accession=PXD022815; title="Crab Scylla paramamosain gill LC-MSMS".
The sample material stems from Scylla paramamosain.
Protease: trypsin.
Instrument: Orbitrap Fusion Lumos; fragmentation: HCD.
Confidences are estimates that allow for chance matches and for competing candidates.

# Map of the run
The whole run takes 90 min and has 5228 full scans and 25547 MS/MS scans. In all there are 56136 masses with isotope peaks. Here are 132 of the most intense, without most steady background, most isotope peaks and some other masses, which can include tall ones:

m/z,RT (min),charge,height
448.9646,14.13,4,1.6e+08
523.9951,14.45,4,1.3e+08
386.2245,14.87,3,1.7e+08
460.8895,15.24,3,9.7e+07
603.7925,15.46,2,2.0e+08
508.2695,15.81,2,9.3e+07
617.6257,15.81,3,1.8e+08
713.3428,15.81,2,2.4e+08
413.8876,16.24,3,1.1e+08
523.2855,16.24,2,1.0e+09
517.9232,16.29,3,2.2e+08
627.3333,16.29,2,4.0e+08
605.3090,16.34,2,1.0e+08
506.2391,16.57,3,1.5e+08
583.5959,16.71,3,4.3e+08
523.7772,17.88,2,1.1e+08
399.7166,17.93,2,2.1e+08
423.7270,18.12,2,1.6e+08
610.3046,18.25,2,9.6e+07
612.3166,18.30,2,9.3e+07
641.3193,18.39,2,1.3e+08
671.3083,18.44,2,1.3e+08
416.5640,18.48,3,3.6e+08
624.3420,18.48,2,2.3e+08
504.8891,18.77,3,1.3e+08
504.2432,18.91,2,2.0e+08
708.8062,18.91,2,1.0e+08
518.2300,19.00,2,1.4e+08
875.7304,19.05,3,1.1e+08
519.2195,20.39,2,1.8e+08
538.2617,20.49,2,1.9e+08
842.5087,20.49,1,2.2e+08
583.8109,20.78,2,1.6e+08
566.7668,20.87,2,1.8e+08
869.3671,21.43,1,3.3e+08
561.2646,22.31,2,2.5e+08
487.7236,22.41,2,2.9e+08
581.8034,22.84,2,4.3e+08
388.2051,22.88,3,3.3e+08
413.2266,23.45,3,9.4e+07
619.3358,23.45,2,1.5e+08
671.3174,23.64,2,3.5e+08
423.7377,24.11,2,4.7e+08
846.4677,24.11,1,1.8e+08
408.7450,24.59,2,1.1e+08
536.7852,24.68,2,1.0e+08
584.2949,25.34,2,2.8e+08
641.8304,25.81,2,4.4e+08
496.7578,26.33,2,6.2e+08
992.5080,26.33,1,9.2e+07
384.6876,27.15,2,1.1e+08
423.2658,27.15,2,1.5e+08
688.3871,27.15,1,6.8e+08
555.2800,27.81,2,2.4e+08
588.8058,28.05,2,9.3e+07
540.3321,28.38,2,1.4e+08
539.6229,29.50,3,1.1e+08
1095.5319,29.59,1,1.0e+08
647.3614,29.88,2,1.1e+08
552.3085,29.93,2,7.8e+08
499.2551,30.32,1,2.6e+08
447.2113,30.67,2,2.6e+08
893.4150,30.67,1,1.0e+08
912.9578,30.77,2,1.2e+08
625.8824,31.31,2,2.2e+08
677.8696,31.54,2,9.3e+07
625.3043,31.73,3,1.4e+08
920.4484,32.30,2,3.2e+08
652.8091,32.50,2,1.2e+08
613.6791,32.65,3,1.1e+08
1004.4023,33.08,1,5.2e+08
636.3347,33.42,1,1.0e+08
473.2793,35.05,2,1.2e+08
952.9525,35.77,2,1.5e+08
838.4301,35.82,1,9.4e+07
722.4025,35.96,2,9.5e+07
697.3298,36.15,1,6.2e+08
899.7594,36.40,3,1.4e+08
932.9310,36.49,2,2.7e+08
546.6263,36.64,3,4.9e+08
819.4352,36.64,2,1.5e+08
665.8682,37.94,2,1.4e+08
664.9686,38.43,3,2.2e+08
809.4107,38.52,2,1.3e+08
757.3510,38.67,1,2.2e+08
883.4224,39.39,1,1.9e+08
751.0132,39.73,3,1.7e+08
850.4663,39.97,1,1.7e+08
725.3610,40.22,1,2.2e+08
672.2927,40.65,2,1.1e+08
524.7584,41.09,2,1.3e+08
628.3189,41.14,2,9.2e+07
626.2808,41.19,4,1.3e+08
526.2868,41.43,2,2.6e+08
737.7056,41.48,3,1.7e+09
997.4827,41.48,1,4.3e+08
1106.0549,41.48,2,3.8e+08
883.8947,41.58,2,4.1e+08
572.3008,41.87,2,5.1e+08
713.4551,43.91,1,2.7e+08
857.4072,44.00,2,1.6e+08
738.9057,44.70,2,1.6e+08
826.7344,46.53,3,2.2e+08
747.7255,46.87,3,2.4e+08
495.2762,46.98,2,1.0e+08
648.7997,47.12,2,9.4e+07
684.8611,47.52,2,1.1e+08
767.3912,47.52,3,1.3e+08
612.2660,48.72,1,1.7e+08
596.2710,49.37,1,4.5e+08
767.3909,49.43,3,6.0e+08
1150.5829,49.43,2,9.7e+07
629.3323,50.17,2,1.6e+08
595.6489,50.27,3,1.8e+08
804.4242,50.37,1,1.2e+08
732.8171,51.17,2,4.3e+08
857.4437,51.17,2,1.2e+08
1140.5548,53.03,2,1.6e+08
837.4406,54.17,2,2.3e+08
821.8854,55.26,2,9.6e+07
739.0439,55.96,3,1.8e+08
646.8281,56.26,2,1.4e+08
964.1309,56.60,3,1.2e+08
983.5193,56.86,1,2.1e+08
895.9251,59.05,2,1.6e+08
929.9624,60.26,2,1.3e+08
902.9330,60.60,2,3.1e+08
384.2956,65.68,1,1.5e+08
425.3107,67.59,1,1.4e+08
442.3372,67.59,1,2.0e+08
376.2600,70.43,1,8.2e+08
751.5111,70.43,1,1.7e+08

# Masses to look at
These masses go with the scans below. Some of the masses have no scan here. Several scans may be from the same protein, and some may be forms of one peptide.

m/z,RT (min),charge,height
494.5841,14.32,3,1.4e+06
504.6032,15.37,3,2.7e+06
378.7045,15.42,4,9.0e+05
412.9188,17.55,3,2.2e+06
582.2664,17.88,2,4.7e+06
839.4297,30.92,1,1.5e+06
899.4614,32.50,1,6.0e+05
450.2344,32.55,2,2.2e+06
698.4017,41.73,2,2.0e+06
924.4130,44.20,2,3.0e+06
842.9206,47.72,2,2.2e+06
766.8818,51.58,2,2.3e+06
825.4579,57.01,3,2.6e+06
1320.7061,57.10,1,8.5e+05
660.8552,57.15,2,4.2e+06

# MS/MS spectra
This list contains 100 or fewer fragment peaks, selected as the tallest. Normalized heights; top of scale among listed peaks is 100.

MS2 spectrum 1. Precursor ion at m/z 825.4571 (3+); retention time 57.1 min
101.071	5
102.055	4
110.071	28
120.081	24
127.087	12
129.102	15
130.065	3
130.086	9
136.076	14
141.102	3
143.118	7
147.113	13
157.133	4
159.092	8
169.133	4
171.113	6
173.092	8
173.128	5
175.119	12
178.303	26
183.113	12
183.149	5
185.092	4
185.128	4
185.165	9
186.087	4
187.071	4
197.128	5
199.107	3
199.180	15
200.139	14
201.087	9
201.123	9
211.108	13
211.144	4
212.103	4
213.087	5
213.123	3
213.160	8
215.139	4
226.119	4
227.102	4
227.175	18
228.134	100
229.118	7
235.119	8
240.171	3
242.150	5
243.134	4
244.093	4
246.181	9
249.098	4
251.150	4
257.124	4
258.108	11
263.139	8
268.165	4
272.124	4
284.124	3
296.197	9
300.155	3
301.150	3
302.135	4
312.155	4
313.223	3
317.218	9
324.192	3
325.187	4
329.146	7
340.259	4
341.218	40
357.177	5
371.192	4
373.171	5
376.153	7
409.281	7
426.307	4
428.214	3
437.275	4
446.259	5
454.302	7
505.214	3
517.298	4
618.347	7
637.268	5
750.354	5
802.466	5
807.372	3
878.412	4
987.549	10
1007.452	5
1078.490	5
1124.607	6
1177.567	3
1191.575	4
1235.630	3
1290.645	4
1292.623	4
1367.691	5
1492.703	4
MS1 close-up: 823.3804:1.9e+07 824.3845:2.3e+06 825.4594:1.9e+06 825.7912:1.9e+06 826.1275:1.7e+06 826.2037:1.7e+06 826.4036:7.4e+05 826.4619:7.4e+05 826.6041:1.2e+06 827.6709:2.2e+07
Fragment assignments: y1 = 147.113; y2 = 246.181; y3 = 317.218; y4 = 446.259; y5 = 517.298; y6 = 618.347; y8 = 802.466; y10 = 987.549; y11 = 1124.607; y13 = 1367.691; b2 = 228.134; b3 = 341.218; b4 = 454.302; y1-H2O = 129.102; y1-NH3 = 130.086; y12-NH3 = 1235.630; b2-NH3 = 211.108; b3-NH3 = 324.192; b4-NH3 = 437.275; a2 = 200.139; a3 = 313.223; a4 = 426.307; internal GAI = 242.150; internal GQA = 257.124; internal AEG = 258.108; internal AEA = 272.124; internal TAE-H2O = 284.124; internal VAE = 300.155; internal TAE = 302.135; internal AEGA = 329.146; internal IIL = 340.259; internal IDQ = 357.177; internal EGAI = 371.192; internal TAEA = 373.171; internal AIDQ = 428.214; Imm-Q = 101.071; Imm-E = 102.055; Imm-H = 110.071
Sequence: LNIILVAEGAIDQHGQAITAEAVK
Estimated confidence: 0.99
Alternative assignments: nothing close
Protein: ATP-dependent 6-phosphofructokinase (O3P69_000522, A0AAW0UUZ1)

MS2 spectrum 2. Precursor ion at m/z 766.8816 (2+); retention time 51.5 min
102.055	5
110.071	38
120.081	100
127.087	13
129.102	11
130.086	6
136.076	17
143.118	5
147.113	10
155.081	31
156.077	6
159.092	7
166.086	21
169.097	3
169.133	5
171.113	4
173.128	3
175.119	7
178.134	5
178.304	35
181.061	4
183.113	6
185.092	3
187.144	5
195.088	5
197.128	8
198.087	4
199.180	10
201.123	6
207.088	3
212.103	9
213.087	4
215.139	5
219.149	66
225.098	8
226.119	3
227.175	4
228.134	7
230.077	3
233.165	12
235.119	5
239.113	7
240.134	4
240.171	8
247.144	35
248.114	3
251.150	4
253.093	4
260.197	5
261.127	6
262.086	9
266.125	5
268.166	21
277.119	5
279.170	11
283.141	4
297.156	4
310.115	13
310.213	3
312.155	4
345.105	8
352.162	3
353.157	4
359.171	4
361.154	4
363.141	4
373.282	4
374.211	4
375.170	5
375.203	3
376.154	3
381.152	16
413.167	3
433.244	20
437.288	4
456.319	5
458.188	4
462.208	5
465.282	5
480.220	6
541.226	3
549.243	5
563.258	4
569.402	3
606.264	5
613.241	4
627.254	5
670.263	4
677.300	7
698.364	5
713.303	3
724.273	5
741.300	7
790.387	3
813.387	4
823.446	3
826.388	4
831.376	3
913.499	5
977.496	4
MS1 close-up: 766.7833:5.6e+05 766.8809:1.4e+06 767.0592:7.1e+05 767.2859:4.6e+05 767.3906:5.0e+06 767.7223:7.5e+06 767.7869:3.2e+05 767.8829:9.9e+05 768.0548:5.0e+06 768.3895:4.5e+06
Fragment assignments: y1 = 166.086; y2 = 279.170; y4 = 433.244; y7 = 698.364; y8 = 813.387; b2 = 247.144; a2 = 219.149; internal GAP = 226.119; internal HGA = 266.125; internal PGL = 268.166; internal GAPG = 283.141; internal DHG = 310.115; internal VDH = 352.162; internal NM(ox)V = 361.154; internal INM(ox) = 375.170; internal FIN = 375.203; internal DHGA = 381.152; Imm-H = 110.071; Imm-F = 120.081
Sequence: VFINM(ox)VDHGAPGLF
Estimated confidence: 0.40
Alternative assignments: nothing close
Protein: legumain (O3P69_015146, A0AAW0T2Z2), if the peptide is right

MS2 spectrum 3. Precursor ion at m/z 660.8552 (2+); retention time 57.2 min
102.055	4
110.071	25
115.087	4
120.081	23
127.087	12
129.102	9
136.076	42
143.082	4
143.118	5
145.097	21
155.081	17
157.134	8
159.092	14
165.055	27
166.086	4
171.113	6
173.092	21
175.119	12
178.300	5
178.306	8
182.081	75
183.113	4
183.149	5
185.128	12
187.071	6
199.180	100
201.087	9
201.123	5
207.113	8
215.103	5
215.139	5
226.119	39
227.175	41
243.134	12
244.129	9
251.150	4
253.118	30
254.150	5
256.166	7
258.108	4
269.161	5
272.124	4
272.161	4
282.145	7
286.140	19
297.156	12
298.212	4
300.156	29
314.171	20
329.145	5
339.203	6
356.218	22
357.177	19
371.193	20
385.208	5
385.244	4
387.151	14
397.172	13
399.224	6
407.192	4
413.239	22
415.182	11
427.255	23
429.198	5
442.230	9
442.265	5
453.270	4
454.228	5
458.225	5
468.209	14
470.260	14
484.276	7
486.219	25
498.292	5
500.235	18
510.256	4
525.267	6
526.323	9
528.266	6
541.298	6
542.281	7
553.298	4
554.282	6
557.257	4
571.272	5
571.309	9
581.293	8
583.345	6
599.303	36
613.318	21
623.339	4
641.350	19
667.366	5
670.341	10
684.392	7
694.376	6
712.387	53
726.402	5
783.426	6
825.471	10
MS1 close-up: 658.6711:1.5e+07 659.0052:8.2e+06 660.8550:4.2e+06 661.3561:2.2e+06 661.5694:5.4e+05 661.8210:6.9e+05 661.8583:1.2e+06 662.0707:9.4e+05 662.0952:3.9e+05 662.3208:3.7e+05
Fragment assignments: y1 = 182.081; y2 = 253.118; b2 = 227.175; b3 = 356.218; b4 = 427.255; b5 = 526.323; b6 = 641.350; b7 = 712.387; b8 = 825.471; y4-H2O = 407.192; b6-H2O = 623.339; b7-H2O = 694.376; a2 = 199.180; a7 = 684.392; internal AAT-H2O = 226.119; internal AAT = 244.129; internal AIA = 256.166; internal EAV-H2O = 282.145; internal AVD = 286.140; internal EAV = 300.156; internal IEA = 314.171; internal AVDA = 357.177; internal DAIA = 371.193; internal VDAI = 399.224; internal IEAV = 413.239; internal EAVD = 415.182; Imm-E = 102.055; Imm-Y = 136.076
Sequence: IIEAVDAIAATAY
Estimated confidence: 0.99
Alternative assignments: nothing close
Protein: ATP-dependent 6-phosphofructokinase (O3P69_000522, A0AAW0UUZ1)

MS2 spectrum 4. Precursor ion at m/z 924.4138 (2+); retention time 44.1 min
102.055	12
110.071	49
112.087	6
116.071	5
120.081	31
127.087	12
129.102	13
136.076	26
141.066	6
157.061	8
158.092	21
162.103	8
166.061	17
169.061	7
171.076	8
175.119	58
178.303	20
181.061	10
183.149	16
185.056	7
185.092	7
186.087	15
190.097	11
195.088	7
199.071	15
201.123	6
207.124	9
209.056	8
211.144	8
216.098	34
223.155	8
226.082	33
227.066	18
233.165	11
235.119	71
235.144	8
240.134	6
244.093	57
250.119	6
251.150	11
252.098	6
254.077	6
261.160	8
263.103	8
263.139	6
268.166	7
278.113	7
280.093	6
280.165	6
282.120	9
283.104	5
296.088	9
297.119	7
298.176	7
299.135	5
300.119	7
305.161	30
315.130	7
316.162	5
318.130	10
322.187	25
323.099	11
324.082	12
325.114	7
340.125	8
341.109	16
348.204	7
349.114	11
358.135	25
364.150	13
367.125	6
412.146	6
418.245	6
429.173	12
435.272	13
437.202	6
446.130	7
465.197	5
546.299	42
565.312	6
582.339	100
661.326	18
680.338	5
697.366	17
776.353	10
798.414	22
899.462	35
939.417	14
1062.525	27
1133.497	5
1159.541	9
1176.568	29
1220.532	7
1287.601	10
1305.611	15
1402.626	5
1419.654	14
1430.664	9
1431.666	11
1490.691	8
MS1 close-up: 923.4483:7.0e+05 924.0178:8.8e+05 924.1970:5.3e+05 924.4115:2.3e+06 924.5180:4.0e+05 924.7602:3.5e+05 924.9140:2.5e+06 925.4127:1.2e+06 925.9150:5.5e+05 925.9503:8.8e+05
Fragment assignments: y1 = 175.119; y2 = 322.187; y3 = 435.272; y4 = 582.339; y5 = 697.366; y6 = 798.414; y7 = 899.462; y8 = 1062.525; y9 = 1176.568; y10 = 1305.611; y11 = 1419.654; y12 = 1490.691; b2 = 244.093; b3 = 358.135; b4 = 429.173; y1-NH3 = 158.092; y2-NH3 = 305.161; y3-NH3 = 418.245; y4-NH3 = 565.312; y5-NH3 = 680.338; y9-NH3 = 1159.541; y10-H2O = 1287.601; y11-NH3 = 1402.626; b2-H2O = 226.082; b2-NH3 = 227.066; b3-H2O = 340.125; b3-NH3 = 341.109; b4-NH3 = 412.146; a2 = 216.098; internal NA = 186.087; internal FI-CO = 233.165; internal NY-CO = 250.119; internal FI = 261.160; internal DF = 263.103; internal NY = 278.113; internal ENA-H2O = 297.119; internal TTD-H2O = 300.119; internal ENA = 315.130; internal TTD = 318.130; internal TDF = 364.150; internal TTDF = 465.197; Imm-E = 102.055; Imm-R-NH3 = 112.087; Imm-F = 120.081; Imm-Y = 136.076
Sequence: NENANENYTTDFIFR
Estimated confidence: 0.99
Alternative assignments: nothing close
Protein: ATP-dependent 6-phosphofructokinase (O3P69_000522, A0AAW0UUZ1)

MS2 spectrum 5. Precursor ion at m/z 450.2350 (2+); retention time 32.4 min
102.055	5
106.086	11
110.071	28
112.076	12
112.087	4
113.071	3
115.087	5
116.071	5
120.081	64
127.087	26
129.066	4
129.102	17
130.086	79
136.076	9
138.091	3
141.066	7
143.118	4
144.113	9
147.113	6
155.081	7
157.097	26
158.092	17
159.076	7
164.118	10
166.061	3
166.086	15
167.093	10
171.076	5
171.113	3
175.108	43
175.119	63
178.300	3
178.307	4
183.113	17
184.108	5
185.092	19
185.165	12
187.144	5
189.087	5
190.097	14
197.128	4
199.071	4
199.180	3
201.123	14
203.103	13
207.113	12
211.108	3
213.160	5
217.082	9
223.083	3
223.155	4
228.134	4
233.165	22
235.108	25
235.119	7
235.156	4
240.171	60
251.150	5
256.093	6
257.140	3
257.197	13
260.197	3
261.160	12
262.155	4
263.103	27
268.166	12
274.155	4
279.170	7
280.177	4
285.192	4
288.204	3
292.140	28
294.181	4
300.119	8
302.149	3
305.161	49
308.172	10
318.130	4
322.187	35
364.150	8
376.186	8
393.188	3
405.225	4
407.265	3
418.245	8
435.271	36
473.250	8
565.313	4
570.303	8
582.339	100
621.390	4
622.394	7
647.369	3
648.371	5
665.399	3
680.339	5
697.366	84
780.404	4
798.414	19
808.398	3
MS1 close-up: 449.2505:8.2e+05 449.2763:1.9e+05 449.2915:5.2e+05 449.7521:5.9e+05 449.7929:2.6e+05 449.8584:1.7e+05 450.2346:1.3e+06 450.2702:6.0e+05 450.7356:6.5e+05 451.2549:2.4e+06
Relative to scan 4, this peptide measures about 948.36 Da lighter. Recurring here: scan 4's y1, y2, y3, y4, y5 and y6.
Fragment assignments: y1 = 175.119; y2 = 322.187; y3 = 435.271; y4 = 582.339; y5 = 697.366; y6 = 798.414; b2 = 203.103; b3 = 318.130; y1-NH3 = 158.092; y2-NH3 = 305.161; y3-NH3 = 418.245; y4-NH3 = 565.313; y5-NH3 = 680.339; y6-H2O = 780.404; b2-H2O = 185.092; b3-H2O = 300.119; a2 = 175.108; internal TD-CO = 189.087; internal TD-H2O = 199.071; internal TD = 217.082; internal FI-CO = 233.165; internal DF-CO = 235.108; internal FI = 261.160; internal DF = 263.103; internal TDF = 364.150; internal DFI = 376.186; Imm-R-NH3 = 112.087; Imm-F = 120.081
Sequence: TTDFIFR
Estimated confidence: 0.99
Alternative assignments: nothing close
Protein: ATP-dependent 6-phosphofructokinase (O3P69_000522, A0AAW0UUZ1)

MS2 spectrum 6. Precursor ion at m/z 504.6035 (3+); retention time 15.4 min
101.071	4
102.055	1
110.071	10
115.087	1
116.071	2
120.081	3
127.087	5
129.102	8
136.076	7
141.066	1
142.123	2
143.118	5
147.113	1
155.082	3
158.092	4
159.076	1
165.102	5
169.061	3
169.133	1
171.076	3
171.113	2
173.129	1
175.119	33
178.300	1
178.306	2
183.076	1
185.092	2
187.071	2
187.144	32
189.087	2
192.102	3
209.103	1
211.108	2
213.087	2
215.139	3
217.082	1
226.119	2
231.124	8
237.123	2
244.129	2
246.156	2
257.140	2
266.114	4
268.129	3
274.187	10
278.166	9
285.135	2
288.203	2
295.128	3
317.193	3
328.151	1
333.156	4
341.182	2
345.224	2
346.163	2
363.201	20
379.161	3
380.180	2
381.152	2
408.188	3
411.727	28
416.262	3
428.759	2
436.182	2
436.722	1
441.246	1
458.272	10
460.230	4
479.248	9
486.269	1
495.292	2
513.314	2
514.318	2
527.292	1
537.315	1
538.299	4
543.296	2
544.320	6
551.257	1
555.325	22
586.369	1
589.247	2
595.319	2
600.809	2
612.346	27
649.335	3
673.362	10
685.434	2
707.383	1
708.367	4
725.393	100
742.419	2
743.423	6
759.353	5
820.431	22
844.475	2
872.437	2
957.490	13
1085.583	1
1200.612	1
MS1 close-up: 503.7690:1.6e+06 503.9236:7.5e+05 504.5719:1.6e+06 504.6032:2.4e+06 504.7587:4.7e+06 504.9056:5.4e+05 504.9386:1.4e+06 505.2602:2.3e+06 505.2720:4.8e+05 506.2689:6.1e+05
Fragment assignments: y1 = 175.119; y2 = 246.156; y3 = 317.193; y4 = 416.262; y5 = 544.320; y6 = 673.362; y7 = 820.431; y8 = 957.490; y8++ = 479.248; y9 = 1085.583; y9++ = 543.296; y10 = 1200.612; y10++ = 600.809; y11++ = 649.335; b2 = 215.139; y1-NH3 = 158.092; y5-NH3 = 527.292; a2 = 187.144; internal PDK = 341.182; Imm-Q = 101.071; Imm-E = 102.055; Imm-H = 110.071; Imm-F = 120.081
Sequence: TLPDKHFEQVAAR
Estimated confidence: 0.99
Alternative assignments: nothing close
Protein: ATP-dependent 6-phosphofructokinase (O3P69_000522, A0AAW0UUZ1)

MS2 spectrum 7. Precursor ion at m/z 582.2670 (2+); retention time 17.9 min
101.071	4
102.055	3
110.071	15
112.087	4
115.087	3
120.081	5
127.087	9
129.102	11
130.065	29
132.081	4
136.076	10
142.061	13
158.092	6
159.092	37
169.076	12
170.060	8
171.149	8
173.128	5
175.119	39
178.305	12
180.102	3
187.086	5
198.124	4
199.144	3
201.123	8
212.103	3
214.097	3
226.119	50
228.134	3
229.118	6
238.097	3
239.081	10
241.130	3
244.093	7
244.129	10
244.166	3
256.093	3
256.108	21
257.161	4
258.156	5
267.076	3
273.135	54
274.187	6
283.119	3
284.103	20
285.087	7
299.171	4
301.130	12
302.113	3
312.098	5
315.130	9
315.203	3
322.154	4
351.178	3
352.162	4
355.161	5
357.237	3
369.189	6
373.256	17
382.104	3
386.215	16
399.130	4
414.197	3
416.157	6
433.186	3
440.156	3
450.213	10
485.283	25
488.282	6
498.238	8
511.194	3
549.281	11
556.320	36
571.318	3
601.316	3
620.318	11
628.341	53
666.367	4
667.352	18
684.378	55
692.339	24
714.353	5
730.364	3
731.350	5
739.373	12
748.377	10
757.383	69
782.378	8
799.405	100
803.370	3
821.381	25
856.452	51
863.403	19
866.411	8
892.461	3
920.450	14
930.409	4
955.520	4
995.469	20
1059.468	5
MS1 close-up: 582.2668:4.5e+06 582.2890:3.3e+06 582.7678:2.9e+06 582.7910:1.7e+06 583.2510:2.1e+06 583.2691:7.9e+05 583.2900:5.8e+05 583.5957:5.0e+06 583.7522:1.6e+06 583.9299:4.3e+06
Fragment assignments: y1 = 175.119; y2 = 322.154; y3 = 450.213; y4 = 549.281; y5 = 620.318; y6 = 748.377; y7 = 863.403; b2 = 301.130; b3 = 416.157; y1-NH3 = 158.092; y2-CH4SO = 258.156; y3-CH4SO = 386.215; y3-NH3 = 433.186; y4-CH4SO = 485.283; y5-CH4SO = 556.320; y6-CH4SO = 684.378; y6-NH3 = 731.350; y7-CH4SO = 799.405; b2-H2O = 283.119; b2-NH3 = 284.103; b3-NH3 = 399.130; a2 = 273.135; internal QAV = 299.171; internal DQA = 315.130; internal DQAV = 414.197; Imm-Q = 101.071; Imm-R-NH3 = 112.087; Imm-W = 159.092
Sequence: NWDQAVQM(ox)R
Estimated confidence: 0.99
Alternative assignments: nothing close
Protein: ATP-dependent 6-phosphofructokinase (O3P69_000522, A0AAW0UUZ1)

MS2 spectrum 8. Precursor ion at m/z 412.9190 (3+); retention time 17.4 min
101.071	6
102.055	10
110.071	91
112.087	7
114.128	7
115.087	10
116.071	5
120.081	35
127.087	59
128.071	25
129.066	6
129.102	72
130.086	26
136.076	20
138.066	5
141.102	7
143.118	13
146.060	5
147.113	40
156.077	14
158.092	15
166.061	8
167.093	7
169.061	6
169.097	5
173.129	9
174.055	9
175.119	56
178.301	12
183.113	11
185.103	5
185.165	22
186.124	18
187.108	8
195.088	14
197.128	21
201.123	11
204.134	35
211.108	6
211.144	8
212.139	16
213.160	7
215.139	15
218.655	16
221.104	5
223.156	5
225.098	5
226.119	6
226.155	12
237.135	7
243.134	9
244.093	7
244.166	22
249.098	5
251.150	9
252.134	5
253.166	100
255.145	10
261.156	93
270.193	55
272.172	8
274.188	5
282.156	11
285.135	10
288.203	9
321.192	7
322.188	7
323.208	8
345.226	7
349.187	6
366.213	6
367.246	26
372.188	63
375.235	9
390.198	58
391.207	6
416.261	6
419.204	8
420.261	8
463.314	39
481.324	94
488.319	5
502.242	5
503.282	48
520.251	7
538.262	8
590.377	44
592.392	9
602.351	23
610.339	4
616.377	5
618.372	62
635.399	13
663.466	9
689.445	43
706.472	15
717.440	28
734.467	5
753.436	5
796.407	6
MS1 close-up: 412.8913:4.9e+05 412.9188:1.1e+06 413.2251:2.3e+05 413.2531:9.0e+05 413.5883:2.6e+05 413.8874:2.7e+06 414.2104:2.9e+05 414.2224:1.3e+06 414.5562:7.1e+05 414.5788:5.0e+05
Fragment assignments: none
Sequence: unidentified

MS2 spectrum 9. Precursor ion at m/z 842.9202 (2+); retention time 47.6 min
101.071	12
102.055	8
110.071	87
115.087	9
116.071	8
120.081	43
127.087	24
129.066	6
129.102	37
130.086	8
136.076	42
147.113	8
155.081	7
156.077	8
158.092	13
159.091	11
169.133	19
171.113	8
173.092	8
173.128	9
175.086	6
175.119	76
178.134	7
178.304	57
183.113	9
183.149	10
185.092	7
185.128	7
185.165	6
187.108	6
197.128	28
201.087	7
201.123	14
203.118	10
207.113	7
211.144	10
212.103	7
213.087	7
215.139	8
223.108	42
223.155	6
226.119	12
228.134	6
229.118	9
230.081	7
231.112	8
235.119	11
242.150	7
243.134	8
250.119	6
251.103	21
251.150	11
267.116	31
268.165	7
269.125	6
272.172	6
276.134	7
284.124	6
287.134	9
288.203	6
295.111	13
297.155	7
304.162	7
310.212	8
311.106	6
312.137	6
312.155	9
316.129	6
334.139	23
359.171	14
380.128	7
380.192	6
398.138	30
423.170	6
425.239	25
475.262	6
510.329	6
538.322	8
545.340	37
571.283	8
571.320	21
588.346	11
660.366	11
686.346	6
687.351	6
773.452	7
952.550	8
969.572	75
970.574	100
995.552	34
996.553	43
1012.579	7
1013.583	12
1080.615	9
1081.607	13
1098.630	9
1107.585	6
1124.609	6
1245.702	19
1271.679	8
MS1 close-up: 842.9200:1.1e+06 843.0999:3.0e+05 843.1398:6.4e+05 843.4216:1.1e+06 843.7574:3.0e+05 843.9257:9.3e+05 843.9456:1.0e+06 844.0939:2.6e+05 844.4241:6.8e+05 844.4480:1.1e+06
Fragment assignments: none
Sequence: unassigned

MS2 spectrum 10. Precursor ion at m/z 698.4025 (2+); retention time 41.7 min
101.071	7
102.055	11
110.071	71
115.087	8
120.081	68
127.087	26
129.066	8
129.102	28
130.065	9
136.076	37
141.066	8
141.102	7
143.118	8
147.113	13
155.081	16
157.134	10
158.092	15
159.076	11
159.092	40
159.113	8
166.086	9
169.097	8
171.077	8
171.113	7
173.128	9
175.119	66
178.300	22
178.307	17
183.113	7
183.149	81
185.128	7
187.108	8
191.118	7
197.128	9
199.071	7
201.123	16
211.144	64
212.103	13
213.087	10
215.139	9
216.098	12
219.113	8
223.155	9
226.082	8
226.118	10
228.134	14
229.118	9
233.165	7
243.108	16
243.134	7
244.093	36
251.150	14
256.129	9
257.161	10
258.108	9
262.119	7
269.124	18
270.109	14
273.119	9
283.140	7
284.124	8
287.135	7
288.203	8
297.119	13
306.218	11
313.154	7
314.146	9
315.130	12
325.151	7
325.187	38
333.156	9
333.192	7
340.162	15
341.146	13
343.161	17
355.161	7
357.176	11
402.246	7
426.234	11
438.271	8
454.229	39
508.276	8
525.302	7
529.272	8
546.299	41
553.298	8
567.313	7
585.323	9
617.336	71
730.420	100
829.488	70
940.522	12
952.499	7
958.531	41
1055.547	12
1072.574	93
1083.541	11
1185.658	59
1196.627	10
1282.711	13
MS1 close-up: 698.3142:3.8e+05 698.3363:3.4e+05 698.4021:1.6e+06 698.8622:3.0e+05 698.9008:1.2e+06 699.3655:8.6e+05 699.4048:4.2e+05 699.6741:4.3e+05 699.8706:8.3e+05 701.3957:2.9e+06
Fragment assignments: y1 = 175.119; y4 = 402.246; y6 = 546.299; y7 = 617.336; y8 = 730.420; y9 = 829.488; y10 = 958.531; y11 = 1072.574; y12 = 1185.658; y13 = 1282.711; b2 = 211.144; b4 = 438.271; b5 = 567.313; y1-NH3 = 158.092; y2-NH3 = 257.161; y6-NH3 = 529.272; y10-H2O = 940.522; y11-NH3 = 1055.547; b3-H2O = 306.218; a2 = 183.149; internal AG-CO = 101.071; internal AG = 129.066; internal AV-CO = 143.118; internal LA-CO = 157.134; internal AV = 171.113; internal LA = 185.128; internal EV-CO = 201.123; internal AGS = 216.098; internal NE-H2O = 226.082; internal LN = 228.134; internal EV = 229.118; internal NE = 244.093; internal AGSG = 273.119; internal NEV-H2O = 325.151; internal PLN = 325.187; internal NEV = 343.161; internal LNE = 357.176; internal PLNE = 454.229; internal PLNEV = 553.298; Imm-E = 102.055
Sequence: LPLNEVLAGSGAVR
Estimated confidence: 0.99
Alternative assignments: nothing close
Protein: Uncharacterized protein (O3P69_015265, A0AAW0T4L5)

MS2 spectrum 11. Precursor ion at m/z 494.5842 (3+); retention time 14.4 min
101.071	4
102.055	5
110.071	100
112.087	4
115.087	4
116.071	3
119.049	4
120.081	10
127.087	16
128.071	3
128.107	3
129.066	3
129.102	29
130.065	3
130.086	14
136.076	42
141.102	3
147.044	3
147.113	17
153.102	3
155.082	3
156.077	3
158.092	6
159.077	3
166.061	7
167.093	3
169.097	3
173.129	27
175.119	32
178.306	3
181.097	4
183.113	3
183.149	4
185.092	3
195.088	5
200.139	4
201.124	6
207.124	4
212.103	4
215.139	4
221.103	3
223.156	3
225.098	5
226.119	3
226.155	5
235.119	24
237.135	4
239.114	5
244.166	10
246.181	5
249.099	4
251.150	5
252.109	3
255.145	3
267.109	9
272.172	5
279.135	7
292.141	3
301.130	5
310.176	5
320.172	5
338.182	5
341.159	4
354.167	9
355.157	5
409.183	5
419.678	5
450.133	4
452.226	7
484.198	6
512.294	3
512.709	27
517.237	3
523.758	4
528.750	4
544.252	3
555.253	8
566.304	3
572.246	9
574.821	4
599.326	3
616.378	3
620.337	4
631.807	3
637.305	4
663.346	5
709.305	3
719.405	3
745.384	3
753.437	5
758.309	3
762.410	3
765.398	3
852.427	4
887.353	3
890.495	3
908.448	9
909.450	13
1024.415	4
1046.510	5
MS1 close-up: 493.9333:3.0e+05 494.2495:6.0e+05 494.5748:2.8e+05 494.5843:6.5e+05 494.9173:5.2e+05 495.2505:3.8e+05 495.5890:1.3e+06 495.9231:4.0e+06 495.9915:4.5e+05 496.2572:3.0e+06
Fragment assignments: y1 = 147.113; y2 = 246.181; y3++ = 173.129; b2 = 267.109; b4 = 409.183; b5 = 572.246; b6 = 709.305; b6++ = 355.157; b7++ = 419.678; b8++ = 484.198; b9 = 1024.415; b9++ = 512.709; y1-H2O = 129.102; y1-NH3 = 130.086; b2-H2O = 249.099; a2 = 239.114; a5 = 544.252; Imm-E = 102.055; Imm-H = 110.071; Imm-Y = 136.076
Sequence: HEAAYHEEGIVVK
Estimated confidence: 0.99
Alternative assignments: nothing close
Protein: ATP-dependent 6-phosphofructokinase (O3P69_000522, A0AAW0UUZ1)

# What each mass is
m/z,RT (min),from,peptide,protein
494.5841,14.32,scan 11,HEAAYHEEGIVVK,ATP-dependent 6-phosphofructokinase (A0AAW0UUZ1)
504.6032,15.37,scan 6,TLPDKHFEQVAAR,ATP-dependent 6-phosphofructokinase (A0AAW0UUZ1)
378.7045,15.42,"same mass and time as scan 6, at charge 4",TLPDKHFEQVAAR,ATP-dependent 6-phosphofructokinase (A0AAW0UUZ1)
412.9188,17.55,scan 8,unassigned,-
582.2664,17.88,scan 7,NWDQAVQM(ox)R,ATP-dependent 6-phosphofructokinase (A0AAW0UUZ1)
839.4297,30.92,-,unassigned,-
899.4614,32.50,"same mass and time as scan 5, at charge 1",TTDFIFR,ATP-dependent 6-phosphofructokinase (A0AAW0UUZ1)
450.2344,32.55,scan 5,TTDFIFR,ATP-dependent 6-phosphofructokinase (A0AAW0UUZ1)
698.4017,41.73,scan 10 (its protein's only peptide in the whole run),LPLNEVLAGSGAVR,Uncharacterized protein (A0AAW0T4L5) (rests on one peptide)
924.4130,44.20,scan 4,NENANENYTTDFIFR,ATP-dependent 6-phosphofructokinase (A0AAW0UUZ1)
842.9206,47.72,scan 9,unassigned,-
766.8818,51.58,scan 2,VFINM(ox)VDHGAPGLF (only a guess),"legumain (A0AAW0T2Z2), if the peptide is right"
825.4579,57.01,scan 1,LNIILVAEGAIDQHGQAITAEAVK,ATP-dependent 6-phosphofructokinase (A0AAW0UUZ1)
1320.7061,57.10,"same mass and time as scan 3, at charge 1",IIEAVDAIAATAY,ATP-dependent 6-phosphofructokinase (A0AAW0UUZ1)
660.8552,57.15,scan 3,IIEAVDAIAATAY,ATP-dependent 6-phosphofructokinase (A0AAW0UUZ1)

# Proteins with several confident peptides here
- Scans 1, 3, 4, 5, 6, 7 and 11: 7 peptides of ATP-dependent 6-phosphofructokinase (O3P69_000522, A0AAW0UUZ1). These scans cover residues 373-385, 445-468, 554-562, 679-691, 835-849 and 963-975 of its 982 residues.